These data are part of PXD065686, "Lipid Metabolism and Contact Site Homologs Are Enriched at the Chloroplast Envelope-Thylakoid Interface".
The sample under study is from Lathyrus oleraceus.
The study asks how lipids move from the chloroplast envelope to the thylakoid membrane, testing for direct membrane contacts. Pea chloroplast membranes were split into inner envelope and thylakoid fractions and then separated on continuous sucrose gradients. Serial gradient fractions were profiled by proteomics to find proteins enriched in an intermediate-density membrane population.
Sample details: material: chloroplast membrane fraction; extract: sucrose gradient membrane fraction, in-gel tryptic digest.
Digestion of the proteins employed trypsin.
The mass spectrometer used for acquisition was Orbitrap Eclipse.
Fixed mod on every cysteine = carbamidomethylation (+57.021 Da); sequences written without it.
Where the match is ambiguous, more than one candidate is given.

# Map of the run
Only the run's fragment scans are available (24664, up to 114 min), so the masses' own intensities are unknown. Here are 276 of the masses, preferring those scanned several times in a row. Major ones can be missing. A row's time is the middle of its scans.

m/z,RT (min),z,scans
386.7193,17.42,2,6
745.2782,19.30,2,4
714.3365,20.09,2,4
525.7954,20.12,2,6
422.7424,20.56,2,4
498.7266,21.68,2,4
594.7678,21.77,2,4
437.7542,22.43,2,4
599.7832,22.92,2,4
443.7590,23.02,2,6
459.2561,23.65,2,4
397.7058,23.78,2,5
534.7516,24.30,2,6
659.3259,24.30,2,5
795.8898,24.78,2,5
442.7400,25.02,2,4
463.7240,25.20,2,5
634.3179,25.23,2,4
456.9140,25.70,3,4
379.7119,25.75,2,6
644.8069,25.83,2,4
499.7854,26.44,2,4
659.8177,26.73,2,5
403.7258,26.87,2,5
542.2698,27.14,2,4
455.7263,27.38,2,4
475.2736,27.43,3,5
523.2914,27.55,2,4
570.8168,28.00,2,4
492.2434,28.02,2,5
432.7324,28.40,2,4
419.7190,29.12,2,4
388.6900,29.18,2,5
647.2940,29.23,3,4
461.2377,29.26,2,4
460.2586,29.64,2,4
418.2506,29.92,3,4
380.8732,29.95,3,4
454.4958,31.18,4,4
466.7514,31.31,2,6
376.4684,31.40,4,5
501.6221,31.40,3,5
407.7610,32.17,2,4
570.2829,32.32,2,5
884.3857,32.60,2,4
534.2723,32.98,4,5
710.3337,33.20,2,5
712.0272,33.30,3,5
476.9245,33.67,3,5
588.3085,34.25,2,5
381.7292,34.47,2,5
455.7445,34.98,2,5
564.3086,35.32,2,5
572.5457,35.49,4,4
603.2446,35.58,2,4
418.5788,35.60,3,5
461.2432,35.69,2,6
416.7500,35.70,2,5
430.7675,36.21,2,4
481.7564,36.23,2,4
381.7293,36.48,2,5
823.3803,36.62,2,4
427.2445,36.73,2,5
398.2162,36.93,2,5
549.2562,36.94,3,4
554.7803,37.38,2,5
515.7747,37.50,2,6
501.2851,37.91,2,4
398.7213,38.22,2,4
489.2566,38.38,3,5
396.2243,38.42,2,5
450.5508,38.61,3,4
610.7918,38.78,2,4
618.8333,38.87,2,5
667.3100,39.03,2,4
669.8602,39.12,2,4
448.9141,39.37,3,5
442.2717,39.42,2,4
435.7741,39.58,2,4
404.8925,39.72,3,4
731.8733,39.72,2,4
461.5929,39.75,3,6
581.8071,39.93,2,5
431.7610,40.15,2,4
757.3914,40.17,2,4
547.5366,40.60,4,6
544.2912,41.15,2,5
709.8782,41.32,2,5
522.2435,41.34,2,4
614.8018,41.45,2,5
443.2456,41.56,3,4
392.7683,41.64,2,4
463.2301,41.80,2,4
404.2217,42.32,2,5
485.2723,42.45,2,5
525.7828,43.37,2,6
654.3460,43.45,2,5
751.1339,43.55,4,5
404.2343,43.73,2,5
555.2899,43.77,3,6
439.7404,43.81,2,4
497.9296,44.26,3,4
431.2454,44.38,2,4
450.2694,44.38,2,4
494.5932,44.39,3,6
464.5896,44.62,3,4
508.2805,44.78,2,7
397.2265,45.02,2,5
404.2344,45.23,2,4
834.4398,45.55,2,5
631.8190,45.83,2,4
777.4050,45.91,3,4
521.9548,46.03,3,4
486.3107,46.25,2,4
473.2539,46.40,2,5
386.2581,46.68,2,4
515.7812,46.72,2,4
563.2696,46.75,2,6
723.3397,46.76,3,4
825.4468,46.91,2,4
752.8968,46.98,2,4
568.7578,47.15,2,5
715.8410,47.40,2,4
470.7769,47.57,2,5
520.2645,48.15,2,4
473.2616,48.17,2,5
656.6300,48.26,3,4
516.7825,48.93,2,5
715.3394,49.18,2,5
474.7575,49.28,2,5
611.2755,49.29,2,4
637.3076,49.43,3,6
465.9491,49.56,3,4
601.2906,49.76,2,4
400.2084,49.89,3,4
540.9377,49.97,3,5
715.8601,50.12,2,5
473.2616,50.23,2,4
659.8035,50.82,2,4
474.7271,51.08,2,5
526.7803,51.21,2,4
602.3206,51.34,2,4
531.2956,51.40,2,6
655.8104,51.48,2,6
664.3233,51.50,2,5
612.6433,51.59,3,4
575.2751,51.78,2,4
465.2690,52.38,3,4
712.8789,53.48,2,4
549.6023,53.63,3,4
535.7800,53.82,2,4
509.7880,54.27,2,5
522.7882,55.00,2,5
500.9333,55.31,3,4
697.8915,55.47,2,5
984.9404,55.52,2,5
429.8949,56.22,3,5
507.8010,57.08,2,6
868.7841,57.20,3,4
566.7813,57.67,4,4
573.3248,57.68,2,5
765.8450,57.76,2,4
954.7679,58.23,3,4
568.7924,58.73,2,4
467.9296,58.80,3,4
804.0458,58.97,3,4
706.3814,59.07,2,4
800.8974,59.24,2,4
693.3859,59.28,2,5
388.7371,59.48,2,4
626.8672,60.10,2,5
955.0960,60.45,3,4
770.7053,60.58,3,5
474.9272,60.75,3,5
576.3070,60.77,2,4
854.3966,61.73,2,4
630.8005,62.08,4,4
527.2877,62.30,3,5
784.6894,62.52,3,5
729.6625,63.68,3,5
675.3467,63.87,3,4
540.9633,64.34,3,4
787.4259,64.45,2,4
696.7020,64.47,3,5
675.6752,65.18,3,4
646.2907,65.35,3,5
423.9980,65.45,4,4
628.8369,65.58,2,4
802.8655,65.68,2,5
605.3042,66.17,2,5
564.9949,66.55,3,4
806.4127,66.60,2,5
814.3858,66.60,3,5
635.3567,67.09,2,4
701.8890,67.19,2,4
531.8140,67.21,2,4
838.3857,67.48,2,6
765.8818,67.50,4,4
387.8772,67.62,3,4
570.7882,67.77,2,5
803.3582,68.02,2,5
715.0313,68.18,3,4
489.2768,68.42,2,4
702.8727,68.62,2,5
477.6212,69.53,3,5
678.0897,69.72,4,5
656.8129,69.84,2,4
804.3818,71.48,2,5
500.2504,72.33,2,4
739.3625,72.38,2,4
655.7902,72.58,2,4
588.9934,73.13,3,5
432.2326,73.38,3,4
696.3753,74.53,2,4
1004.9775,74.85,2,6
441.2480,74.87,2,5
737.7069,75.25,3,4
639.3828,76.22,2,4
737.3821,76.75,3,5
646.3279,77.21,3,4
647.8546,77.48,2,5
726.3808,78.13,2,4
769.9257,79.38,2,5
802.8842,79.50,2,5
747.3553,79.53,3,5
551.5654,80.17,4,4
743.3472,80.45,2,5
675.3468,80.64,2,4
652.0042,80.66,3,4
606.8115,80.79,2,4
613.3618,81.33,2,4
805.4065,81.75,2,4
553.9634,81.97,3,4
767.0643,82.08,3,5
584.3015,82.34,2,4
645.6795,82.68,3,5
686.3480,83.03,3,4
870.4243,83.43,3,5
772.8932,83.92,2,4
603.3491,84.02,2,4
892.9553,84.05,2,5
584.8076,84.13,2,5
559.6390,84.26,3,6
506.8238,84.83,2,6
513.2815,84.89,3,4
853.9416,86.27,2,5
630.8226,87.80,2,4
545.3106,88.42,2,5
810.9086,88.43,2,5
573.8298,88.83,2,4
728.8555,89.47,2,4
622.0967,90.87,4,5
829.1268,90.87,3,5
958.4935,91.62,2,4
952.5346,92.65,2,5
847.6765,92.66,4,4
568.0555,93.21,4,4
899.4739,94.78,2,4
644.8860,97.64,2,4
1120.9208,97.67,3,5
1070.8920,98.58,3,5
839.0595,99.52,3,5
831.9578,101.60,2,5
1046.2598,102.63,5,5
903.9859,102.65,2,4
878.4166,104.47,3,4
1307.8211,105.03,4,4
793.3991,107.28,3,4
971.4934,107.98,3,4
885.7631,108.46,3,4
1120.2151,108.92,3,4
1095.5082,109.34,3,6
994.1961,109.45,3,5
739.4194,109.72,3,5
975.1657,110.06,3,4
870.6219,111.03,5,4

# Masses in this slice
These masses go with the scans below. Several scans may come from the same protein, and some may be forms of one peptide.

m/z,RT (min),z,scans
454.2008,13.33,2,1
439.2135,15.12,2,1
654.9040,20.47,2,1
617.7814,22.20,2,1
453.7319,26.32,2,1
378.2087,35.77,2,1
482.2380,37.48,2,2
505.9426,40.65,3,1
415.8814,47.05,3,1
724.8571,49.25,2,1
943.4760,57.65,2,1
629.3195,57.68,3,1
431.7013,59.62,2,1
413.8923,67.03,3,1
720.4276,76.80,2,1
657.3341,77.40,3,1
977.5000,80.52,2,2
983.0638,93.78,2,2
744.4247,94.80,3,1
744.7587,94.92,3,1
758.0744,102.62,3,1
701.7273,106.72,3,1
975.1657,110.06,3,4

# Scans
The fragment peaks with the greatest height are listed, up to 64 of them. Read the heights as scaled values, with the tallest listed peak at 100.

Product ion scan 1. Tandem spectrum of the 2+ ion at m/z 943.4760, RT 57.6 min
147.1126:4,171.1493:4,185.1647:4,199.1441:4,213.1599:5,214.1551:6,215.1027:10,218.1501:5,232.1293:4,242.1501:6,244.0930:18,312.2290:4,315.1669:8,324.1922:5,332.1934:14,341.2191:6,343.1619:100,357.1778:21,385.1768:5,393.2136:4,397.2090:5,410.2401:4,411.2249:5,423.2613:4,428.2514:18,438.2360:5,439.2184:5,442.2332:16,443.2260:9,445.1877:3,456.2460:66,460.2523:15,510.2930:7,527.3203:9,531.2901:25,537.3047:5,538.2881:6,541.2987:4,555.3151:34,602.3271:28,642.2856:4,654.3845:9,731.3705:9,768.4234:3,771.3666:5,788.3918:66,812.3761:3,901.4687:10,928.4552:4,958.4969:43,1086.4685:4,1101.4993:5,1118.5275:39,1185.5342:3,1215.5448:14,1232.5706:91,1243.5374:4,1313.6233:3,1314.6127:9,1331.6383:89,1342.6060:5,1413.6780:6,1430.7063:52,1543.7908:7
Likeliest peptide: VDQIVVNCGIGEAAQNAK
Posterior probability: 0.99
Other candidates: none
From: Large ribosomal subunit protein uL5c (KIW84_033537, A0A9D4XXV9)
Explained peaks: 147.11 [y1] | 171.15 [VV-CO internal] | 185.16 [IV-CO internal] | 199.14 [VV internal] | 213.16 [IV internal] | 214.16 [QI-CO internal] | 215.10 [b2] | 218.15 [y2] | 242.15 [QI internal] | 244.09 [DQ internal] | 312.23 [IVV internal] | 315.17 [a3] | 332.19 [y3] | 341.22 [QIV internal] | 343.16 [b3] | 357.18 [DQI internal] | 428.25 [a4] | 438.24 [b4-H2O] | 439.22 [b4-NH3] | 442.23 [y9-H2O(2+)] | 443.23 [y4-NH3] | 445.19 [NCGI internal] | 456.25 [b4] | 460.25 [y4] | 527.32 [a5] | 531.29 [y5] | 537.30 [b5-H2O] | 538.29 [b5-NH3] | 555.32 [b5] | 602.33 [y6] | 654.38 [b6] | 731.37 [y7] | 768.42 [b7] | 771.37 [y8-NH3] | 788.39 [y8] | 901.47 [y9] | 928.46 [b8] | 958.50 [y10] | 1101.50 [y11-NH3] | 1118.53 [y11] | 1215.54 [y12-NH3] | 1232.57 [y12] | 1313.62 [y13-H2O] | 1314.61 [y13-NH3] | 1331.64 [y13] | 1413.68 [y14-NH3] | 1430.71 [y14] | 1543.79 [y15]

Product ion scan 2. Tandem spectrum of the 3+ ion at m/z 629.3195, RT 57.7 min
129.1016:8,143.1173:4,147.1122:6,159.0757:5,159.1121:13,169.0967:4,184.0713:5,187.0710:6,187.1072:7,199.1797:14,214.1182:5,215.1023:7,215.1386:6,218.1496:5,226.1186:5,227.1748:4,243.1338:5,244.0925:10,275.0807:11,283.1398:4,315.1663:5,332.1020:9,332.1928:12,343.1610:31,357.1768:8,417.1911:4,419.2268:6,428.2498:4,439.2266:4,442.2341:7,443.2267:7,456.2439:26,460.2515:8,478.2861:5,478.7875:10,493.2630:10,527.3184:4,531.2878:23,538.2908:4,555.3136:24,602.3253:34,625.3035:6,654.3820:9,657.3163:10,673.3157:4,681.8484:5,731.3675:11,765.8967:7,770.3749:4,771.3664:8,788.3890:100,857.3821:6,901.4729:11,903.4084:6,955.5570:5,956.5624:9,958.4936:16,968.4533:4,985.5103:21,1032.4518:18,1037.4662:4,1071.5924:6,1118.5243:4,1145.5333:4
The same neutral mass as scan 1, in a different charge state and at about the same time. Shared peaks include that scan's y4, y5, y6, y7, y8, y9, y10 and y11.
Likeliest peptide: VDQIVVNCGIGEAAQNAK
Posterior probability: 0.99
Other candidates: none
From: Large ribosomal subunit protein uL5c (KIW84_033537, A0A9D4XXV9)
Explained peaks: 129.10 [y1-H2O] | 147.11 [y1] | 159.08 [GE-CO internal] | 187.07 [GE internal] | 187.11 [a2] | 214.12 [VN internal] | 215.10 [b2] | 218.15 [y2] | 244.09 [DQ internal] | 275.08 [NC internal] | 315.17 [a3] | 332.10 [NCG internal] | 332.19 [y3] | 343.16 [b3] | 357.18 [DQI internal] | 428.25 [a4] | 442.23 [y9-H2O(2+)] | 443.23 [y4-NH3] | 456.24 [b4] | 460.25 [y4] | 527.32 [a5] | 531.29 [y5] | 538.29 [b5-NH3] | 555.31 [b5] | 602.33 [y6] | 654.38 [b6] | 657.32 [y13-H2O(2+)] | 731.37 [y7] | 770.37 [y8-H2O] | 771.37 [y8-NH3] | 788.39 [y8] | 901.47 [y9] | 958.49 [y10] | 968.45 [b9-NH3] | 1118.52 [y11]
Further peaks fit a co-eluting peptide: LLEETTFYDK, charge 2, m/z 629.81; its peaks: 227.17 [b2] | 673.32 [y5] | 903.41 [y7] | 1032.45 [y8] | 1145.53 [y9]

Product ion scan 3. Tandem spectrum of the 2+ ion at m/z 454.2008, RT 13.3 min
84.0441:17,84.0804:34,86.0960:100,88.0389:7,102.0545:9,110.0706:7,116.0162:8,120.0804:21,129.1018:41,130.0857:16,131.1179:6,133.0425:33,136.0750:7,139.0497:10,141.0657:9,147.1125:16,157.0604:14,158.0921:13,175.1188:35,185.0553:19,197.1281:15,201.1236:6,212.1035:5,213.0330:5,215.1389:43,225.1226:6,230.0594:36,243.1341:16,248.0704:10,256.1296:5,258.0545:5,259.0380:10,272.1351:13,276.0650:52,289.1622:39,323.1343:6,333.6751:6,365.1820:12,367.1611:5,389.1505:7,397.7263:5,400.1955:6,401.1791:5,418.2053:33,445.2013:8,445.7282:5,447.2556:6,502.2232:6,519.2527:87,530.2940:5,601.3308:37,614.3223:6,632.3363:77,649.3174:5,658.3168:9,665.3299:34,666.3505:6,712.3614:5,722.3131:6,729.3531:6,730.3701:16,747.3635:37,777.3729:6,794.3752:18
Likeliest peptide: CDLTENR
Posterior probability: 0.99
Other candidates: none
From: Ras- protein RABD2a (KIW84_033282, A0A9D4XW79)
Explained peaks: 84.04 [E-H2O immonium] | 86.10 [L/I immonium] | 88.04 [D immonium] | 102.05 [E immonium] | 133.04 [a1] | 158.09 [y1-NH3] | 175.12 [y1] | 197.13 [LT-H2O internal] | 215.14 [LT internal] | 248.07 [a2] | 258.05 [b2-H2O] | 272.14 [y2-NH3] | 276.07 [b2] | 289.16 [y2] | 365.18 [y6-H2O(2+)] | 389.15 [b3] | 400.20 [y3-H2O] | 401.18 [y3-NH3] | 418.21 [y3] | 502.22 [y4-NH3] | 519.25 [y4] | 614.32 [y5-H2O] | 632.34 [y5] | 729.35 [y6-H2O] | 747.36 [y6]

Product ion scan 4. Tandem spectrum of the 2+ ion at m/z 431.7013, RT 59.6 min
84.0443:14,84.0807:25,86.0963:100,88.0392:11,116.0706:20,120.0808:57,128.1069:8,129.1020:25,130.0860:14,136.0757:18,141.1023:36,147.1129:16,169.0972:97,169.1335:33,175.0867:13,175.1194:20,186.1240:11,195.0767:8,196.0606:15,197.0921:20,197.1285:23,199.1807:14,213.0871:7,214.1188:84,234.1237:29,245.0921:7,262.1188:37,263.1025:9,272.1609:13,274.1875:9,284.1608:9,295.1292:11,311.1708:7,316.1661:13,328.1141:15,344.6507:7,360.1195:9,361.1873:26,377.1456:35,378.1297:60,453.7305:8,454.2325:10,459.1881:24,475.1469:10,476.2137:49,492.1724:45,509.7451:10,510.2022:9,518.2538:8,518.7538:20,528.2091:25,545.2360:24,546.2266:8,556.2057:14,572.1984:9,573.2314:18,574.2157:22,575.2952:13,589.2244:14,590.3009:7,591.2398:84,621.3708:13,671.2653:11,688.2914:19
Likeliest peptide: VNFDDPVG
Posterior probability: 0.95
Other candidates: none
From: Anion transporter 4 (KIW84_021909, A0A9D4YAD3)
Explained peaks: 88.04 [D immonium] | 120.08 [F immonium] | 186.12 [a2] | 197.09 [b2-NH3] | 214.12 [b2] | 272.16 [y3] | 328.11 [DDP internal] | 361.19 [b3] | 377.15 [NFD internal] | 378.13 [FDD internal] | 459.19 [b4-NH3] | 476.21 [b4] | 492.17 [NFDD internal] | 573.23 [b5-H2O] | 574.22 [b5-NH3] | 591.24 [b5] | 671.27 [b6-NH3] | 688.29 [b6]

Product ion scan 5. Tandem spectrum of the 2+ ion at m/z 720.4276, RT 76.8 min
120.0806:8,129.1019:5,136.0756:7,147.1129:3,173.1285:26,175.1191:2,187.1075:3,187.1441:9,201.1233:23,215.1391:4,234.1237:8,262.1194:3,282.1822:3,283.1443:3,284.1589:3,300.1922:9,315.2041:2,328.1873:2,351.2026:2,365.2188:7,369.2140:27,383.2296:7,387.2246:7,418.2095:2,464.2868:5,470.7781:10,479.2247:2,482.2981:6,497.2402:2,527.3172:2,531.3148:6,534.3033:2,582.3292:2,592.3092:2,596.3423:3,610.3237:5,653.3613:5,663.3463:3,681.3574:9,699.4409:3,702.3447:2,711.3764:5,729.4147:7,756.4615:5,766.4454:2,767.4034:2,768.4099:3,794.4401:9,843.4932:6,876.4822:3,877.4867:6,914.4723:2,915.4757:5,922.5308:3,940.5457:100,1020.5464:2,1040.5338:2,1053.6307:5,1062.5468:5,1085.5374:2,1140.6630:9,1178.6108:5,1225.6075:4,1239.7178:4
Likeliest peptide: TVVSIPSGPSALAIK
Posterior probability: 0.99
Other candidates: none
From: Fructose-bisphosphate aldolase (KIW84_065976, A0A9D4WGV9)
Explained peaks: 129.10 [y1-H2O] | 147.11 [y1] | 173.13 [a2] | 187.11 [VS internal] | 201.12 [b2] | 282.18 [b3-H2O] | 300.19 [b3] | 369.21 [b4-H2O] | 387.22 [b4] | 470.78 [y10(2+)] | 482.30 [b5-H2O] | 527.32 [y11(2+)] | 699.44 [y7] | 756.46 [y8] | 843.49 [y9] | 922.53 [y10-H2O] | 940.55 [y10] | 1053.63 [y11] | 1140.66 [y12]
Further peaks fit a co-eluting peptide: TLYFFNGPPSPAK, charge 2, m/z 719.87; its peaks: 215.14 [b2] | 315.20 [y3] | 596.34 [y6] | 653.36 [y7] | 767.40 [y8] | 914.47 [y9]

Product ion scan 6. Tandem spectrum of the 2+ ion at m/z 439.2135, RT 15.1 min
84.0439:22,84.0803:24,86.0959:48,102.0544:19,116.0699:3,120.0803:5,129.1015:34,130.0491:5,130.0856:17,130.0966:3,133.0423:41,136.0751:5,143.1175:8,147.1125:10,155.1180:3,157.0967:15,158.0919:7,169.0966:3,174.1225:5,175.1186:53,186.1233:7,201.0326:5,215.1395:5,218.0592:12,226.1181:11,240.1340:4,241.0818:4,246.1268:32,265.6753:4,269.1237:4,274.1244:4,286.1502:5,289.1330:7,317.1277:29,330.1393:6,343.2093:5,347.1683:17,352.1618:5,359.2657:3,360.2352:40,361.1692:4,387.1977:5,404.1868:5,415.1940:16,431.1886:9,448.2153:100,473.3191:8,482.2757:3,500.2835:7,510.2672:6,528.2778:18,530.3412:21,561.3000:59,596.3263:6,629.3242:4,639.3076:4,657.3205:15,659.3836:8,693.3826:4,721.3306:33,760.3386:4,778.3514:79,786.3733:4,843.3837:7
Likeliest peptide: VGCITGDR
Posterior probability: 0.99
Other candidates: none
From: Zeaxanthin epoxidase, chloroplastic (KIW84_042651, A0A9D4XFT2)
Explained peaks: 86.10 [L/I immonium] | 129.10 [a2] | 133.04 [C(cam) immonium] | 157.10 [b2] | 158.09 [y1-NH3] | 175.12 [y1] | 215.14 [IT internal] | 218.06 [GC internal] | 246.13 [CI-CO internal] | 274.12 [CI internal] | 289.13 [a3] | 317.13 [b3] | 330.14 [y3-NH3] | 347.17 [y3] | 352.16 [y6-H2O(2+)] | 361.17 [y6(2+)] | 431.19 [y4-NH3] | 448.22 [y4] | 561.30 [y5] | 721.33 [y6] | 760.34 [y7-H2O] | 778.35 [y7]
Further peaks fit a co-eluting peptide: EREIEEGIGKR, charge 3, m/z 439.24; its peaks: 286.15 [b2] | 360.24 [y3] | 415.19 [b3] | 473.32 [y4] | 528.28 [b4] | 530.34 [y5] | 657.32 [b5] | 659.38 [y6] | 843.38 [b7]

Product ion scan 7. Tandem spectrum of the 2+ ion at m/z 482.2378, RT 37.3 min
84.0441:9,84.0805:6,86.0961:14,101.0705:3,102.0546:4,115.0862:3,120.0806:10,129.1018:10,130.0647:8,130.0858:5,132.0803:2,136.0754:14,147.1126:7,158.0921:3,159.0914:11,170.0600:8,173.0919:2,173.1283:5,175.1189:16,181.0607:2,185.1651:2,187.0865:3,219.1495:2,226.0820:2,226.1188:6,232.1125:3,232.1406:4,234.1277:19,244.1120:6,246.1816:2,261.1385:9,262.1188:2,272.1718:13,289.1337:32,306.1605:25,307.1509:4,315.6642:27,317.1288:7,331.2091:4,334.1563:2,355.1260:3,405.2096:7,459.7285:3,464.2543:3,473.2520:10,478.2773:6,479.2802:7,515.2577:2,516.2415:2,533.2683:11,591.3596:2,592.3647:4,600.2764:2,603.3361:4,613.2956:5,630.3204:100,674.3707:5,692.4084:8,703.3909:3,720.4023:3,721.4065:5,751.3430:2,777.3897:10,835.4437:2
Likeliest peptide: WFPQTER
Posterior probability: 0.99
Other candidates: none
From: Anion transporter 4 (KIW84_021909, A0A9D4YAD3)
Explained peaks: 84.04 [E-H2O immonium] | 101.07 [Q immonium] | 102.05 [E immonium] | 120.08 [F immonium] | 158.09 [y1-NH3] | 159.09 [W immonium] | 175.12 [y1] | 226.12 [PQ internal] | 306.16 [a2] | 307.15 [y5-NH3(2+)] | 315.66 [y5(2+)] | 334.16 [b2] | 405.21 [y3] | 515.26 [y4-H2O] | 516.24 [y4-NH3] | 533.27 [y4] | 613.30 [y5-NH3] | 630.32 [y5] | 777.39 [y6]
Further peaks fit a co-eluting peptide: QNELFVGR, charge 2, m/z 481.76; its peaks: 232.14 [y2] | 331.21 [y3] | 478.28 [y4] | 591.36 [y5] | 720.40 [y6]

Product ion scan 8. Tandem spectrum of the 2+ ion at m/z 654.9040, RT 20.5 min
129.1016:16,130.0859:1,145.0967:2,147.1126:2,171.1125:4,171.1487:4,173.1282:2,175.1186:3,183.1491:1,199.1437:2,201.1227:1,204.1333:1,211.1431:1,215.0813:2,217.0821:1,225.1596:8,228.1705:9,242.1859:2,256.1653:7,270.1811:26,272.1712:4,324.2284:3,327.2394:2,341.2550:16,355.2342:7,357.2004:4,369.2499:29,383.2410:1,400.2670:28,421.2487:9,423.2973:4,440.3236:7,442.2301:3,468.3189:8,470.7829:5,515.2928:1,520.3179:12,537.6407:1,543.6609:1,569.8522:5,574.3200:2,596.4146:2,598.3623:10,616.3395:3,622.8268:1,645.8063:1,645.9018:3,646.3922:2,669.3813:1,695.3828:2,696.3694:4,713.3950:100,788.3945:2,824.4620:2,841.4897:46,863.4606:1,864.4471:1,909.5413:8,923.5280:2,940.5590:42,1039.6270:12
Likeliest peptide: LGVVVKPTDKPR
Posterior probability: 0.99
Other candidates: none
From: 30S ribosomal protein 3, chloroplastic (KIW84_011224, A0A9D4YP99)
Explained peaks: 171.11 [b2] | 171.15 [VV-CO internal] | 175.12 [y1] | 199.14 [VV internal] | 217.08 [TD internal] | 228.17 [VK internal] | 242.19 [a3] | 256.17 [GVV internal] | 270.18 [b3] | 272.17 [y2] | 327.24 [VVK internal] | 341.26 [a4] | 355.23 [GVVV internal] | 357.20 [y6(2+)] | 369.25 [b4] | 383.24 [y3-NH3] | 400.27 [y3] | 421.25 [y7(2+)] | 440.32 [a5] | 442.23 [KPTD internal] | 468.32 [b5] | 470.78 [y8(2+)] | 515.29 [y4] | 520.32 [y9(2+)] | 569.85 [y10(2+)] | 596.41 [b6] | 598.36 [y11(2+)] | 616.34 [y5] | 645.90 [precursor-H2O(2+)] | 646.39 [precursor-NH3(2+)] | 695.38 [y6-H2O] | 696.37 [y6-NH3] | 713.40 [y6] | 824.46 [y7-NH3] | 841.49 [y7] | 909.54 [b9] | 923.53 [y8-NH3] | 940.56 [y8] | 1039.63 [y9]

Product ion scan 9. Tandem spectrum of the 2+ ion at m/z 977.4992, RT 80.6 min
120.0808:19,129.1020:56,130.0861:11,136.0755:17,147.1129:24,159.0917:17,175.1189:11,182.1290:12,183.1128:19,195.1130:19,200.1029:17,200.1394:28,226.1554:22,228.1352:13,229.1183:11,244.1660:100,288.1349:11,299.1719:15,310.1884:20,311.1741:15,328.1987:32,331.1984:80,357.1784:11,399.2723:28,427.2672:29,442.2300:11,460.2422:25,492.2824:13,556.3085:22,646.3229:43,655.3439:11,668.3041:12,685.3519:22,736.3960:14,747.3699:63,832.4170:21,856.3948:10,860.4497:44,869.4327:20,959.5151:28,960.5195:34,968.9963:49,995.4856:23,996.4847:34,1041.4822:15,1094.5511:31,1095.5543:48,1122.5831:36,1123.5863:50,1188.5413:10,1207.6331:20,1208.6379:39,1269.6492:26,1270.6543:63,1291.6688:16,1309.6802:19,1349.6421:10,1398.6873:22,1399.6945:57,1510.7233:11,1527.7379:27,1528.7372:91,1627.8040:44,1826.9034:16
Likeliest peptide: KAQVEEFYVITWESPK
Posterior probability: 0.99
Other candidates: none
From: Photosystem I reaction center subunit II, chloroplastic (KIW84_046436, A0A9D4XR09)
Explained peaks: 120.08 [F immonium] | 129.10 [y1-H2O] | 130.09 [y1-NH3] | 136.08 [Y immonium] | 147.11 [y1] | 159.09 [W immonium] | 182.13 [b2-H2O] | 183.11 [b2-NH3] | 200.10 [AQ internal] | 200.14 [b2] | 226.16 [y2-H2O] | 228.14 [QV internal] | 229.12 [VE internal] | 244.17 [y2] | 288.13 [TW internal] | 299.17 [AQV internal] | 310.19 [b3-H2O] | 311.17 [b3-NH3] | 328.20 [b3] | 331.20 [y3] | 357.18 [QVE internal] | 399.27 [a4] | 427.27 [b4] | 442.23 [y4-H2O] | 460.24 [y4] | 556.31 [b5] | 646.32 [y5] | 685.35 [b6] | 747.37 [y6] | 832.42 [b7] | 860.45 [y7] | 869.43 [y14-NH3(2+)] | 959.52 [y8] | 960.52 [y8 M+1] | 969.00 [precursor-NH3(2+)] | 995.49 [b8] | 1094.55 [b9] | 1122.58 [y9] | 1123.59 [y9 M+1] | 1207.63 [b10] | 1269.65 [y10] | 1291.67 [b11-NH3] | 1398.69 [y11] | 1510.72 [y12-NH3] | 1527.74 [y12]

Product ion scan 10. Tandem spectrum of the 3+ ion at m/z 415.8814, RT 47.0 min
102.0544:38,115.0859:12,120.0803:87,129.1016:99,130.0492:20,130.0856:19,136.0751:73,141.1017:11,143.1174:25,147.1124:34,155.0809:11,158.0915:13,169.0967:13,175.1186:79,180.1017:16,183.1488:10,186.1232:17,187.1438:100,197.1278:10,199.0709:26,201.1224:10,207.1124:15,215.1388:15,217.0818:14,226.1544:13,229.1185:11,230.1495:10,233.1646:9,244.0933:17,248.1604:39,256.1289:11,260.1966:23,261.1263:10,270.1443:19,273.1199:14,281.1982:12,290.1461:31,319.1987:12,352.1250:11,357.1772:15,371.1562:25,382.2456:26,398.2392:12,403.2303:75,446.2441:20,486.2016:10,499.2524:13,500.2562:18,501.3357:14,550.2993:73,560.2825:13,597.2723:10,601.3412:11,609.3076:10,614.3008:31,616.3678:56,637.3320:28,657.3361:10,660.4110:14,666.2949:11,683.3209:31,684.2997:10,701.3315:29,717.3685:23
Likeliest peptide: GKIM(+15.99)YSFLDR
Posterior probability: 0.99
Other candidates: none
From: Large ribosomal subunit protein uL5c (KIW84_033537, A0A9D4XXV9)
Explained peaks: 120.08 [F immonium] | 136.08 [Y immonium] | 141.10 [b3-H2O(2+)] | 158.09 [y1-NH3] | 169.10 [b2-NH3] | 175.12 [y1] | 186.12 [b2] | 273.12 [y2-NH3] | 281.20 [b3-H2O] | 290.15 [y2] | 382.25 [b4-CH4SO] | 403.23 [y3] | 446.24 [b4] | 550.30 [y4] | 609.31 [b5] | 637.33 [y5]

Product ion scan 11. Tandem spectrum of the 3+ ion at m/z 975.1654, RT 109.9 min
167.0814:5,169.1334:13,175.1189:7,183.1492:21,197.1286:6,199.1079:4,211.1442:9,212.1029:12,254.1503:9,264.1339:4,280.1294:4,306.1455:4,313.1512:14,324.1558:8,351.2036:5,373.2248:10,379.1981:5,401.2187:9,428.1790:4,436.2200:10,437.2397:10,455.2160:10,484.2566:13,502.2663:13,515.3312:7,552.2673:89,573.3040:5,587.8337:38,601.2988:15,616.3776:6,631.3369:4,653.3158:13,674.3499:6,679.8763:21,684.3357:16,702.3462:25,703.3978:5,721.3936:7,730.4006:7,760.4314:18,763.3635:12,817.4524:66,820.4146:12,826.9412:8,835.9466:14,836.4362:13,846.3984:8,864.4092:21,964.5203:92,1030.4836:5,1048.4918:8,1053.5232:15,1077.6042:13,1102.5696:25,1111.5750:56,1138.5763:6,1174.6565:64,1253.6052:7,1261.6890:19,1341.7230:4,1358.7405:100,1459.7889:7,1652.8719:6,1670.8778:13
Likeliest peptide: EAPVGFTPPELDPNTPSPIFGGSTGGLLR
Posterior probability: 0.99
Other candidates: none
From: Photosystem I reaction center subunit II, chloroplastic (KIW84_046436, A0A9D4XR09)
Explained peaks: 169.13 [PV-CO internal] | 175.12 [y1] | 183.15 [PI-CO internal] | 197.13 [PV internal] | 199.11 [TP internal] | 211.14 [PI internal] | 212.10 [PN internal] | 254.15 [PVG internal] | 280.13 [b3-H2O] | 306.15 [GFT internal] | 313.15 [PNT internal] | 324.16 [PPE internal] | 379.20 [b4-H2O] | 401.22 [PVGF internal] | 428.18 [DPNT internal] | 436.22 [b5-H2O] | 437.24 [PPEL internal] | 455.22 [PELD internal] | 502.27 [PVGFT internal] | 515.33 [y5] | 552.27 [PPELD internal] | 573.30 [a6] | 587.83 [y12(2+)] | 601.30 [b6] | 616.38 [y6] | 674.35 [a7] | 679.88 [y14(2+)] | 684.34 [b7-H2O] | 702.35 [b7] | 721.39 [y15-H2O(2+)] | 730.40 [y15(2+)] | 760.43 [y8] | 817.45 [y9] | 826.94 [y17-H2O(2+)] | 835.95 [y17(2+)] | 964.52 [y10] | 1077.60 [y11] | 1102.57 [y22-H2O(2+)] | 1111.58 [y22(2+)] | 1138.58 [b11] | 1174.66 [y12] | 1253.61 [b12] | 1261.69 [y13] | 1341.72 [y14-NH3] | 1358.74 [y14] | 1459.79 [y15] | 1652.87 [y17-H2O] | 1670.88 [y17]

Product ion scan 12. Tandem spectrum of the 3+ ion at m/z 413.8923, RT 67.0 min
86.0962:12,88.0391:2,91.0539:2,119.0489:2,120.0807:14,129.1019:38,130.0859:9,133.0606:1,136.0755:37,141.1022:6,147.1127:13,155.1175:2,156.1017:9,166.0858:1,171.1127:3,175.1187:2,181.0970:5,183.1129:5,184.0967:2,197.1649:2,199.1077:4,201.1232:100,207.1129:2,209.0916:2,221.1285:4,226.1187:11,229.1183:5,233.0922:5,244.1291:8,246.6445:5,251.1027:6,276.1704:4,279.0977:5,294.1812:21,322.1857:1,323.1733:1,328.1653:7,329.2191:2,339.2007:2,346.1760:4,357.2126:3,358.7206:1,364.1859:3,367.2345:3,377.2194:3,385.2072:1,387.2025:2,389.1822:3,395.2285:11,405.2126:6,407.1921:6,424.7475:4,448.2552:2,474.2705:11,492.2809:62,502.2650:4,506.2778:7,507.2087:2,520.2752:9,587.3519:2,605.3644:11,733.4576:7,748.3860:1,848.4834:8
Likeliest peptide: DIYDKIPTFK
Posterior probability: 0.99
Other candidates: none
From: Zeaxanthin epoxidase, chloroplastic (KIW84_042651, A0A9D4XFT2)
Explained peaks: 86.10 [L/I immonium] | 88.04 [a1] | 120.08 [F immonium] | 129.10 [y1-H2O] | 130.09 [y1-NH3] | 136.08 [Y immonium] | 147.11 [y1] | 171.11 [PT-CO internal] | 181.10 [PT-H2O internal] | 199.11 [PT internal] | 201.12 [a2] | 229.12 [b2] | 244.13 [DK internal] | 246.64 [y4(2+)] | 251.10 [YD-CO internal] | 276.17 [y2-H2O] | 279.10 [YD internal] | 294.18 [y2] | 328.17 [PTF-H2O internal] | 346.18 [PTF internal] | 357.21 [DKI internal] | 358.72 [y6-NH3(2+)] | 364.19 [a3] | 367.23 [y6(2+)] | 377.22 [y3-H2O] | 395.23 [y3] | 407.19 [YDK internal] | 424.75 [y7(2+)] | 474.27 [y4-H2O] | 492.28 [y4] | 506.28 [y8(2+)] | 507.21 [b4] | 520.28 [IYDK internal] | 587.35 [y5-H2O] | 605.36 [y5] | 733.46 [y6] | 748.39 [b6] | 848.48 [y7]

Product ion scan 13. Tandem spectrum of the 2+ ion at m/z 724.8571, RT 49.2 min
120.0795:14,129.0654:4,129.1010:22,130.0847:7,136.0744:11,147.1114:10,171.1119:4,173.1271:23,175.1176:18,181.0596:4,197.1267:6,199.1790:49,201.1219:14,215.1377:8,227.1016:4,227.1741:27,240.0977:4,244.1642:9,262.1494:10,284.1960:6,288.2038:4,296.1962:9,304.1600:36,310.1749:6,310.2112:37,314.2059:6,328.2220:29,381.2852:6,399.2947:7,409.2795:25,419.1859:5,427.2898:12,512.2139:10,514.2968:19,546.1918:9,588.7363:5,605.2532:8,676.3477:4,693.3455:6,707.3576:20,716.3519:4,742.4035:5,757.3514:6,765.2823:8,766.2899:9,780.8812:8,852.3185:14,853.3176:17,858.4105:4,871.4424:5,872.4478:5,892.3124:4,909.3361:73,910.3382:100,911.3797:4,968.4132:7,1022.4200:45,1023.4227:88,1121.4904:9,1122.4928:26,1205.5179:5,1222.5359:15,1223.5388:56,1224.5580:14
Likeliest peptide: IITVIGSCGEDER
Posterior probability: 0.99
Other candidates: none
From: UDP-N-acetylmuramoyl-L-alanyl-D-glutamate--2,6-diaminopimelate ligase MurE homolog, chloroplastic (KIW84_070875, A0A9D4ZSV2)
Explained peaks: 171.11 [IG internal] | 173.13 [TV-CO internal] | 175.12 [y1] | 197.13 [IT-H2O internal] | 199.18 [a2] | 201.12 [TV internal] | 215.14 [IT internal] | 227.17 [b2] | 296.20 [ITV-H2O internal] | 304.16 [y2] | 310.21 [b3-H2O] | 314.21 [ITV internal] | 328.22 [b3] | 399.29 [a4] | 409.28 [b4-H2O] | 419.19 [y3] | 427.29 [b4] | 605.25 [y5] | 716.35 [precursor-NH3(2+)] | 765.28 [y6] | 852.32 [y7] | 892.31 [y8-NH3] | 909.34 [y8] | 1022.42 [y9] | 1121.49 [y10] | 1205.52 [y11-NH3] | 1222.54 [y11]

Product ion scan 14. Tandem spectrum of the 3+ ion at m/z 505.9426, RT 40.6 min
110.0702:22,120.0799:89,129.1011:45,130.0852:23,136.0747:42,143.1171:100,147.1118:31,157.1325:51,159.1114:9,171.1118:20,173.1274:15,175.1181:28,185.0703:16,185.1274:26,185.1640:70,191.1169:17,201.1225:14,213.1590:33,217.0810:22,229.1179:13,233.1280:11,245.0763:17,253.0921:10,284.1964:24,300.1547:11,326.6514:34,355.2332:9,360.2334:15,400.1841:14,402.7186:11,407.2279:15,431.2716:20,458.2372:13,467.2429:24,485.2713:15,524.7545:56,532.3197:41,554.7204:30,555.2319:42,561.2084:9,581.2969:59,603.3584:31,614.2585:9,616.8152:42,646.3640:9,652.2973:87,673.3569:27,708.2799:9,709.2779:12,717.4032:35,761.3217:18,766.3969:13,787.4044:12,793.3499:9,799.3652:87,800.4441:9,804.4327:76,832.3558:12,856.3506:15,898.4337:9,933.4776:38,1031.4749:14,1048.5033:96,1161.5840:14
Likeliest peptide: GILAIDESNATAGKR
Posterior probability: 0.99
Other candidates: none
From: Fructose-bisphosphate aldolase (KIW84_065976, A0A9D4WGV9)
Explained peaks: 143.12 [a2] | 157.13 [LA-CO internal] | 171.11 [b2] | 175.12 [y1] | 185.13 [LA internal] | 201.12 [ID-CO internal] | 217.08 [ES internal] | 229.12 [ID internal] | 245.08 [DE internal] | 284.20 [b3] | 300.15 [AID internal] | 355.23 [b4] | 360.23 [y3] | 402.72 [y8(2+)] | 431.27 [y4] | 458.24 [y9-H2O(2+)] | 467.24 [y9(2+)] | 524.75 [y10(2+)] | 532.32 [y5] | 581.30 [y11(2+)] | 603.36 [y6] | 616.82 [y12(2+)] | 673.36 [y13(2+)] | 717.40 [y7] | 787.40 [y8-NH3] | 804.43 [y8] | 933.48 [y9] | 1031.47 [y10-NH3] | 1048.50 [y10] | 1161.58 [y11]

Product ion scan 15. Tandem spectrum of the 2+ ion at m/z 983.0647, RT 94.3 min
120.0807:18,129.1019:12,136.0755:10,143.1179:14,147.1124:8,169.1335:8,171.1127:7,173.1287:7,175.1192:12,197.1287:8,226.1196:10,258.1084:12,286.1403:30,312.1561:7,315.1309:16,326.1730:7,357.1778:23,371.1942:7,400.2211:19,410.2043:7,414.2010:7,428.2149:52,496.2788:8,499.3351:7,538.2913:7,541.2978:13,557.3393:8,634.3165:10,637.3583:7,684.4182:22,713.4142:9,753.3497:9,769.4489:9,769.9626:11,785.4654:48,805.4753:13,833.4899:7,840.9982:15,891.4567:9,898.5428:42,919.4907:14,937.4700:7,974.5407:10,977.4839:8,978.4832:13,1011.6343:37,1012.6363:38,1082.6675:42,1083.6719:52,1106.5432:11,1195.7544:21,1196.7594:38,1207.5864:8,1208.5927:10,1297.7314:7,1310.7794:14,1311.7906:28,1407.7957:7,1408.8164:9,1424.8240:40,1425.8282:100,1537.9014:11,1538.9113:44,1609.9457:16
Likeliest peptide: GLDAAINDLALITGQRPVK
Posterior probability: 0.99
Other candidates: none
From: Large ribosomal subunit protein uL5c (KIW84_033537, A0A9D4XXV9)
Explained peaks: 129.10 [y1-H2O] | 143.12 [a2] | 147.11 [y1] | 169.13 [PV-CO internal] | 171.11 [b2] | 197.13 [PV internal] | 258.11 [DAA internal] | 286.14 [b3] | 357.18 [b4] | 371.19 [LDAA internal] | 400.22 [a5] | 410.20 [b5-H2O] | 414.20 [AIND internal] | 428.21 [b5] | 499.34 [y4] | 541.30 [b6] | 684.42 [y6] | 753.35 [b8-NH3] | 769.45 [y14(2+)] | 785.47 [y7] | 898.54 [y8] | 937.47 [b10-NH3] | 974.54 [precursor-NH3(2+)] | 1011.63 [y9] | 1012.64 [y9 M+1] | 1082.67 [y10] | 1083.67 [y10 M+1] | 1195.75 [y11] | 1310.78 [y12] | 1407.80 [y13-NH3] | 1424.82 [y13] | 1537.90 [y14]

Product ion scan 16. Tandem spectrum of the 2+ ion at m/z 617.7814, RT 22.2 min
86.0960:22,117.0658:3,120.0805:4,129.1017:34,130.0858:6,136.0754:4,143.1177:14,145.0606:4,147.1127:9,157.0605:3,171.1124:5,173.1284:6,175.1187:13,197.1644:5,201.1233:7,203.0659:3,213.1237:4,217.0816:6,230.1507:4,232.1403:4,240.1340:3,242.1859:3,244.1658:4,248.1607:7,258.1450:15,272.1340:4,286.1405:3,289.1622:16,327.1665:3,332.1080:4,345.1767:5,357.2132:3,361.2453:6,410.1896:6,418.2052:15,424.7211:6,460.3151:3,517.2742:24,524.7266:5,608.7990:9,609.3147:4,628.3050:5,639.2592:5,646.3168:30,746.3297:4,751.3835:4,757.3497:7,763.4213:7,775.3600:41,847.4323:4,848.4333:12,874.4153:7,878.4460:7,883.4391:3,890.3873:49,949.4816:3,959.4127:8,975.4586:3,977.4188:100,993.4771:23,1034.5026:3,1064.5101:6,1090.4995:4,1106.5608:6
Likeliest peptide: SGLSDEEVENR
Posterior probability: 0.99
Other candidates: none
From: P-type Ca(2+) transporter (KIW84_031771, A0A9D5B0R8)
Explained peaks: 86.10 [L/I immonium] | 117.07 [a2] | 143.12 [GL-CO internal] | 145.06 [b2] | 171.11 [GL internal] | 173.13 [LS-CO internal] | 175.12 [y1] | 201.12 [LS internal] | 203.07 [SD internal] | 230.15 [a3] | 240.13 [b3-H2O] | 258.15 [b3] | 272.13 [y2-NH3] | 289.16 [y2] | 327.17 [b4-H2O] | 332.11 [SDE internal] | 345.18 [b4] | 418.21 [y3] | 517.27 [y4] | 628.31 [y5-H2O] | 646.32 [y5] | 757.35 [y6-H2O] | 775.36 [y6] | 890.39 [y7] | 959.41 [y8-H2O] | 977.42 [y8] | 1090.50 [y9]

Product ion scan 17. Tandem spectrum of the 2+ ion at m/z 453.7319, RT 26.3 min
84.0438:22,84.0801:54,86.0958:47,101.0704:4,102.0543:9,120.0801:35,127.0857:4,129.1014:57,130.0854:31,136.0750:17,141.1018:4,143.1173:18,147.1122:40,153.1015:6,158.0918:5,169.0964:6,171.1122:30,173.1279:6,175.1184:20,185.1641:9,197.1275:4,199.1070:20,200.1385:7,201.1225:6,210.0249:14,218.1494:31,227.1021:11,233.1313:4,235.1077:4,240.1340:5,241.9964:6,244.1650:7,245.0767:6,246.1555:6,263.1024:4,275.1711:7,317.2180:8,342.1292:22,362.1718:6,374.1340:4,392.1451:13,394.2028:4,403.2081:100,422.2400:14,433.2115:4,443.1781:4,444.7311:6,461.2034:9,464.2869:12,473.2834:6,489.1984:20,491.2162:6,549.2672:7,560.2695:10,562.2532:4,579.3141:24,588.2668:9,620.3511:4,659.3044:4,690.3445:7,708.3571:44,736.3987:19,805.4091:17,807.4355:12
Likeliest peptide: TPEDFVAK
Posterior probability: 0.99
Other candidates: none
From: Digalactosyldiacylglycerol synthase 1, chloroplastic (KIW84_031223, A0A9D4XUR6)
Explained peaks: 84.04 [E-H2O immonium] | 84.08 [K-NH3 immonium] | 102.05 [E immonium] | 120.08 [F immonium] | 129.10 [y1-H2O] | 130.09 [y1-NH3] | 147.11 [y1] | 171.11 [a2] | 199.11 [b2] | 200.14 [y2-H2O] | 201.12 [y2-NH3] | 218.15 [y2] | 227.10 [PE internal] | 235.11 [DF-CO internal] | 245.08 [ED internal] | 263.10 [DF internal] | 317.22 [y3] | 342.13 [PED internal] | 362.17 [DFV internal] | 374.13 [EDF-H2O internal] | 392.15 [EDF internal] | 394.20 [y7-H2O(2+)] | 403.21 [y7(2+)] | 433.21 [DFVA internal] | 443.18 [b4] | 444.73 [precursor-H2O(2+)] | 464.29 [y4] | 489.20 [PEDF internal] | 491.22 [EDFV internal] | 579.31 [y5] | 588.27 [PEDFV internal] | 659.30 [PEDFVA internal] | 690.34 [y6-H2O] | 708.36 [y6] | 805.41 [y7]

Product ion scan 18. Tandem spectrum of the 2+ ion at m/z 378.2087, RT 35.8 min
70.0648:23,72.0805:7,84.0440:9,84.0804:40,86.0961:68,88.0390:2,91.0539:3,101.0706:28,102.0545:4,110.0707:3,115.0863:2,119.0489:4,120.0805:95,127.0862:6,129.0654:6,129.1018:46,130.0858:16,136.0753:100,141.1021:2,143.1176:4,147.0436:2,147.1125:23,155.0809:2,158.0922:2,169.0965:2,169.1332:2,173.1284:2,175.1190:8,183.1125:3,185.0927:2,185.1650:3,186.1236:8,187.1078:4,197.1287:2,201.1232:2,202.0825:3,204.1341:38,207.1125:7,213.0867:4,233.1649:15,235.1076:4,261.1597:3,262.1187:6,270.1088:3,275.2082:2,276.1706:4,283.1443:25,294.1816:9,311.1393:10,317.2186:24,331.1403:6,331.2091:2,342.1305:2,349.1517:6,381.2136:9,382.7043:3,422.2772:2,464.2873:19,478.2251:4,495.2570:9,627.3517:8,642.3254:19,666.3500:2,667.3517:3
Likeliest peptide: GAYFLGK
Posterior probability: 0.95
Other candidates: none
From: Digalactosyldiacylglycerol synthase 1, chloroplastic (KIW84_031223, A0A9D4XUR6)
Explained peaks: 84.08 [K-NH3 immonium] | 86.10 [L/I immonium] | 101.07 [a2] | 120.08 [F immonium] | 129.07 [b2] | 129.10 [y1-H2O] | 130.09 [y1-NH3] | 136.08 [Y immonium] | 147.11 [y1] | 186.12 [y2-H2O] | 187.11 [y2-NH3] | 204.13 [y2] | 207.11 [AY-CO internal] | 233.16 [FL-CO internal] | 235.11 [AY internal] | 261.16 [FL internal] | 283.14 [YF-CO internal] | 311.14 [YF internal] | 317.22 [y3] | 464.29 [y4] | 495.26 [AYFL internal] | 627.35 [y5]

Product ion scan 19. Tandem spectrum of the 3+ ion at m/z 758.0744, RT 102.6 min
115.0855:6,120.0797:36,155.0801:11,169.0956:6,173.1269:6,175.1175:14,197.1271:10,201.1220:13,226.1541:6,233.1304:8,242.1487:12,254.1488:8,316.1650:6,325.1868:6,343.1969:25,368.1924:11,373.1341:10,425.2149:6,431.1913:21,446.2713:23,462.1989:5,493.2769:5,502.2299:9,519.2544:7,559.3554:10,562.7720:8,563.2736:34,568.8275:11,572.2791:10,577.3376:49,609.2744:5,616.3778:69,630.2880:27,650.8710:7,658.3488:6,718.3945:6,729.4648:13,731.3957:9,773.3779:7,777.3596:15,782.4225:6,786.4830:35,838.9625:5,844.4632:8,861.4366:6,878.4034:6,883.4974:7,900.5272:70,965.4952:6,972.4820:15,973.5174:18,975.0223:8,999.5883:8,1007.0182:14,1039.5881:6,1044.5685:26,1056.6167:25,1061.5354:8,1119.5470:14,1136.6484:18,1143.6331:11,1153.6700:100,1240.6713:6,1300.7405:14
Likeliest peptide: AAVTPAFDAQFPGVNGLGISIAR
Posterior probability: 0.99
Other candidates: none
From: Germin-like protein (glp3, Q9AR81)
Explained peaks: 115.09 [a2] | 120.08 [F immonium] | 155.08 [PG internal] | 169.10 [PA internal] | 173.13 [VT-CO internal] | 175.12 [y1] | 201.12 [VT internal] | 242.15 [b3] | 254.15 [PGV internal] | 316.17 [PAF internal] | 325.19 [b4-H2O] | 343.20 [b4] | 368.19 [PGVN internal] | 425.21 [PGVNG internal] | 431.19 [PAFD internal] | 446.27 [y4] | 462.20 [FDAQ internal] | 493.28 [b6-H2O] | 502.23 [PAFDA internal] | 559.36 [y5] | 568.83 [y12-NH3(2+)] | 577.34 [y12(2+)] | 616.38 [y6] | 630.29 [PAFDAQ internal] | 650.87 [y13(2+)] | 658.35 [b7] | 729.46 [y7] | 773.38 [b8] | 786.48 [y8] | 883.50 [y9-NH3] | 900.53 [y9] | 972.48 [b10] | 999.59 [y10] | 1007.02 [y20-H2O(2+)] | 1039.59 [y11-NH3] | 1056.62 [y11] | 1119.55 [b11] | 1136.65 [y12-NH3] | 1153.67 [y12] | 1300.74 [y13]

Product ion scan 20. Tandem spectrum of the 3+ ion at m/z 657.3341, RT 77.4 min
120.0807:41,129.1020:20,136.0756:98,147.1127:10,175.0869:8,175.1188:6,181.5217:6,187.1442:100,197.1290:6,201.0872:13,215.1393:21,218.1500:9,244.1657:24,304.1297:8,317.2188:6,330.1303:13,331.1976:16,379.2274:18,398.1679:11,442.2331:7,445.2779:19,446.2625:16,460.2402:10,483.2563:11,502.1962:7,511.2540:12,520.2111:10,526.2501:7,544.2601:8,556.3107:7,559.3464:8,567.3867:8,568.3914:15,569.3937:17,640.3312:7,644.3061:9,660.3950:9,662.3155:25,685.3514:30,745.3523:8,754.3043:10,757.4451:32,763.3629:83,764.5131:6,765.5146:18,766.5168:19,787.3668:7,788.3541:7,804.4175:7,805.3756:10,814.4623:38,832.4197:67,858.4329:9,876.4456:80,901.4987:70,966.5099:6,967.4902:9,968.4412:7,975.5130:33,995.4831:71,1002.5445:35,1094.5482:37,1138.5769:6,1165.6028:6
Against scan 9, the neutral mass is about 16.00 Da heavier. The peaks in common include scan 9's b6, b7, b8, b9, y1, y2, y3 and y4. Moved by the same mass: scan 9's y5 to 662.32, y6 to 763.36, y7 to 876.45, y8 to 975.51, y9 to 1138.58.
Likeliest peptide: KAQVEEFYVITW(+15.99)ESPK
Posterior probability: 0.90
Other candidates: none
From: Photosystem I reaction center subunit II, chloroplastic (KIW84_046436, A0A9D4XR09)
Explained peaks: 120.08 [F immonium] | 129.10 [y1-H2O] | 136.08 [Y immonium] | 147.11 [y1] | 187.14 [IT-CO internal] | 197.13 [IT-H2O internal] | 215.14 [IT internal] | 244.17 [y2] | 304.13 [TW(+15.99) internal] | 331.20 [y3] | 442.23 [y4-H2O] | 460.24 [y4] | 556.31 [b5] | 644.31 [y5-H2O] | 662.32 [y5] | 685.35 [b6] | 745.35 [y6-H2O] | 763.36 [y6] | 832.42 [b7] | 858.43 [y7-H2O] | 876.45 [y7] | 967.49 [a8] | 975.51 [y8] | 995.48 [b8] | 1094.55 [b9] | 1138.58 [y9]

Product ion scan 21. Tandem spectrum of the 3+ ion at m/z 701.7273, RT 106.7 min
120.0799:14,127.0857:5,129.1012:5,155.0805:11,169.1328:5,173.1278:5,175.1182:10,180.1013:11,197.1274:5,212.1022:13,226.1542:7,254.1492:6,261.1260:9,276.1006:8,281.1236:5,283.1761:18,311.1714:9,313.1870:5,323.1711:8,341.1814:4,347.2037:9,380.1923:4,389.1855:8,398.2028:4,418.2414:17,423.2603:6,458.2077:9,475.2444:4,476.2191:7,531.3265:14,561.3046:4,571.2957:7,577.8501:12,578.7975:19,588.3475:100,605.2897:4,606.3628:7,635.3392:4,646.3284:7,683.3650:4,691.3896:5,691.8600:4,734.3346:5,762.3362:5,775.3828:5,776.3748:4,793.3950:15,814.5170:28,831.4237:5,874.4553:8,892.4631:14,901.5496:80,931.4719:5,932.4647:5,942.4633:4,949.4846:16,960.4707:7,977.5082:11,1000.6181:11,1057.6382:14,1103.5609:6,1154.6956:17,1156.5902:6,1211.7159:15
Likeliest peptide: IM(+15.99)QSIGFVGPGVSLIGLATAR
Posterior probability: 0.99
Other candidates: none
From: Anion transporter 4 (KIW84_021909, A0A9D4YAD3)
Explained peaks: 120.08 [F immonium] | 127.09 [GP-CO internal] | 155.08 [GP internal] | 175.12 [y1] | 197.13 [b2-CH4SO] | 212.10 [GPG internal] | 254.15 [VGP internal] | 261.13 [b2] | 276.10 [M(+15.99)Q internal] | 311.17 [VGPG internal] | 341.18 [PGVS internal] | 347.20 [y3] | 389.19 [b3] | 418.24 [y4] | 458.21 [b4-H2O] | 476.22 [b4] | 531.33 [y5] | 571.30 [b5-H2O] | 577.85 [y12(2+)] | 588.35 [y6] | 606.36 [y13(2+)] | 646.33 [b6] | 775.38 [b7-H2O] | 776.37 [b7-NH3] | 793.40 [b7] | 814.52 [y8] | 874.46 [b8-H2O] | 892.46 [b8] | 901.55 [y9] | 931.47 [b9-H2O] | 932.46 [b9-NH3] | 949.48 [b9] | 1000.62 [y10] | 1057.64 [y11] | 1103.56 [b11] | 1154.70 [y12] | 1211.72 [y13]

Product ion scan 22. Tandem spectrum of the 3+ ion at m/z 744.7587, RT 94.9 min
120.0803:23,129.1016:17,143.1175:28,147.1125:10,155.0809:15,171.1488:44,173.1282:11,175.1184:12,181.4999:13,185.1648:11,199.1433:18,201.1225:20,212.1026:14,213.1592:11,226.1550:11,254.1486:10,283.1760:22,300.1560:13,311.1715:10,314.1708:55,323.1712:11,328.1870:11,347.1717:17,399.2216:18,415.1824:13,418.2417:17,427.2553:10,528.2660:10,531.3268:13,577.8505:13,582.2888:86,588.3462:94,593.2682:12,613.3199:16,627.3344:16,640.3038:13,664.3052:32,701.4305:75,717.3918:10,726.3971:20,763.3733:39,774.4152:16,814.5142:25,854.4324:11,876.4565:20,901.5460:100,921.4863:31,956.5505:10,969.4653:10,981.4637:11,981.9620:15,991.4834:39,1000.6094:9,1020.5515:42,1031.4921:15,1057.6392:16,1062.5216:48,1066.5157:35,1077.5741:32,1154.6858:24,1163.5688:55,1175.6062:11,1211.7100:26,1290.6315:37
Likeliest peptide: KIM(+15.99)QSIGFVGPGVSLIGLATAR selected as M+1
Posterior probability: 0.99
Other candidates: none
From: Anion transporter 4 (KIW84_021909, A0A9D4YAD3)
Explained peaks: 120.08 [F immonium] | 175.12 [y1] | 212.10 [GPG internal] | 254.15 [VGP internal] | 311.17 [VGPG internal] | 418.24 [y4] | 531.33 [y5] | 577.85 [y12(2+)] | 588.35 [y6] | 701.43 [y7] | 717.39 [b6] | 774.42 [b7] | 814.51 [y8] | 901.55 [y9] | 921.49 [b8] | 956.55 [b9-CH4SO] | 1000.61 [y10] | 1020.55 [b9] | 1057.64 [y11] | 1077.57 [b10] | 1154.69 [y12] | 1211.71 [y13]

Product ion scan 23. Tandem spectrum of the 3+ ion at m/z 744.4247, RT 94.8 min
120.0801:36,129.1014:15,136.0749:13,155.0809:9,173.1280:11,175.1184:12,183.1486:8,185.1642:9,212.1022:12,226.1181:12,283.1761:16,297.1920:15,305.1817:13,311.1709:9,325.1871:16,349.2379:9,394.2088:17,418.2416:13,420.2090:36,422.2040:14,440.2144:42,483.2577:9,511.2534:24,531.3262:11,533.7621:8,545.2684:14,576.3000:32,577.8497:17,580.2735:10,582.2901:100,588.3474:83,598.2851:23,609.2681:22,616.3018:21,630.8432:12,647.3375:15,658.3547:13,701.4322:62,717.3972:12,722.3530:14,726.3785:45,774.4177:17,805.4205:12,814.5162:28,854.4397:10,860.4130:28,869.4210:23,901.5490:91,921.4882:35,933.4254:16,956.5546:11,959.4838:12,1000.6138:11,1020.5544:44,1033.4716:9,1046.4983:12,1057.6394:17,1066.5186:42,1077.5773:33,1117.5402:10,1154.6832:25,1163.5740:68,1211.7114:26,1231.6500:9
Relative to scan 21, the neutral mass is about 128.09 Da heavier. Recurring here: scan 21's y6, y8, y9, y10, y11, y12, y12(2+) and y13. Shifted by that mass: that scan's b6 to 774.42 (b7 here), b7 to 921.49 (b8 here), b8 to 1020.55 (b9 here), b9 to 1077.58 (b10 here), b11 to 1231.65 (b12 here).
Likeliest peptide: KIM(+15.99)QSIGFVGPGVSLIGLATAR
Posterior probability: 0.99
Other candidates: none
From: Anion transporter 4 (KIW84_021909, A0A9D4YAD3)
Explained peaks: 120.08 [F immonium] | 175.12 [y1] | 212.10 [GPG internal] | 311.17 [VGPG internal] | 418.24 [y4] | 531.33 [y5] | 577.85 [y12(2+)] | 588.35 [y6] | 701.43 [y7] | 717.40 [b6] | 774.42 [b7] | 814.52 [y8] | 901.55 [y9] | 921.49 [b8] | 956.55 [b9-CH4SO] | 1000.61 [y10] | 1020.55 [b9] | 1057.64 [y11] | 1077.58 [b10] | 1154.68 [y12] | 1211.71 [y13] | 1231.65 [b12]

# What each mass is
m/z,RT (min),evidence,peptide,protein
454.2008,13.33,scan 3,CDLTENR,Ras- protein RABD2a (A0A9D4XW79)
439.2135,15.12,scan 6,VGCITGDR,"Zeaxanthin epoxidase, chloroplastic (A0A9D4XFT2)"
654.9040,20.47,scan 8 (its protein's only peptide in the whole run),LGVVVKPTDKPR,"30S ribosomal protein 3, chloroplastic (A0A9D4YP99) (rests on one peptide)"
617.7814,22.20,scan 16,SGLSDEEVENR,P-type Ca(2+) transporter (A0A9D5B0R8)
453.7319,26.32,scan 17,TPEDFVAK,"Digalactosyldiacylglycerol synthase 1, chloroplastic (A0A9D4XUR6)"
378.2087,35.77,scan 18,GAYFLGK,"Digalactosyldiacylglycerol synthase 1, chloroplastic (A0A9D4XUR6)"
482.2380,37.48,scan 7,WFPQTER,Anion transporter 4 (A0A9D4YAD3)
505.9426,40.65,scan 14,GILAIDESNATAGKR,Fructose-bisphosphate aldolase (A0A9D4WGV9)
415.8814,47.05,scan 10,GKIM(+15.99)YSFLDR,Large ribosomal subunit protein uL5c (A0A9D4XXV9)
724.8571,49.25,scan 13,IITVIGSCGEDER,"UDP-N-acetylmuramoyl-L-alanyl-D-glutamate--2,6-diaminopimelate ligase MurE homolog, chloroplastic (A0A9D4ZSV2)"
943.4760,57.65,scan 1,VDQIVVNCGIGEAAQNAK,Large ribosomal subunit protein uL5c (A0A9D4XXV9)
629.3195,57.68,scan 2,VDQIVVNCGIGEAAQNAK,Large ribosomal subunit protein uL5c (A0A9D4XXV9)
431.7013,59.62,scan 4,VNFDDPVG,Anion transporter 4 (A0A9D4YAD3)
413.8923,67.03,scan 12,DIYDKIPTFK,"Zeaxanthin epoxidase, chloroplastic (A0A9D4XFT2)"
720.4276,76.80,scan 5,TVVSIPSGPSALAIK,Fructose-bisphosphate aldolase (A0A9D4WGV9)
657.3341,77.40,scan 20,KAQVEEFYVITW(+15.99)ESPK,"Photosystem I reaction center subunit II, chloroplastic (A0A9D4XR09)"
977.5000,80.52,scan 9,KAQVEEFYVITWESPK,"Photosystem I reaction center subunit II, chloroplastic (A0A9D4XR09)"
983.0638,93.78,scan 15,GLDAAINDLALITGQRPVK,Large ribosomal subunit protein uL5c (A0A9D4XXV9)
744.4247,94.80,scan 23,KIM(+15.99)QSIGFVGPGVSLIGLATAR,Anion transporter 4 (A0A9D4YAD3)
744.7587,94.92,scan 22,KIM(+15.99)QSIGFVGPGVSLIGLATAR selected as M+1,Anion transporter 4 (A0A9D4YAD3)
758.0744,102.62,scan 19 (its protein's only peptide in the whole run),AAVTPAFDAQFPGVNGLGISIAR,glp3 (rests on one peptide)
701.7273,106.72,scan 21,IM(+15.99)QSIGFVGPGVSLIGLATAR,Anion transporter 4 (A0A9D4YAD3)
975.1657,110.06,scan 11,EAPVGFTPPELDPNTPSPIFGGSTGGLLR,"Photosystem I reaction center subunit II, chloroplastic (A0A9D4XR09)"

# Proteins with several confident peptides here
- Scans 1, 2, 10 and 15: 3 peptides of Large ribosomal subunit protein uL5c (KIW84_033537, A0A9D4XXV9). These scans cover residues 94-130 and 156-165 of its 272 residues.
- Scans 4, 7, 21, 22 and 23: 4 peptides of Anion transporter 4 (KIW84_021909, A0A9D4YAD3). These scans cover residues 211-217, 391-412 and 506-513 of its 513 residues.
- Scans 5 and 14: 2 peptides of Fructose-bisphosphate aldolase (KIW84_065976, A0A9D4WGV9). These scans cover residues 60-74 and 180-194 of its 390 residues.
- Scans 6 and 12: 2 peptides of Zeaxanthin epoxidase, chloroplastic (KIW84_042651, A0A9D4XFT2). These scans cover residues 151-158 and 354-363 of its 664 residues.
- Scans 9, 11 and 20: 2 peptides of Photosystem I reaction center subunit II, chloroplastic (KIW84_046436, A0A9D4XR09). These scans cover residues 60-104 of its 220 residues.
- Scans 17 and 18: 2 peptides of Digalactosyldiacylglycerol synthase 1, chloroplastic (KIW84_031223, A0A9D4XUR6). These scans cover residues 540-546 and 659-666 of its 787 residues.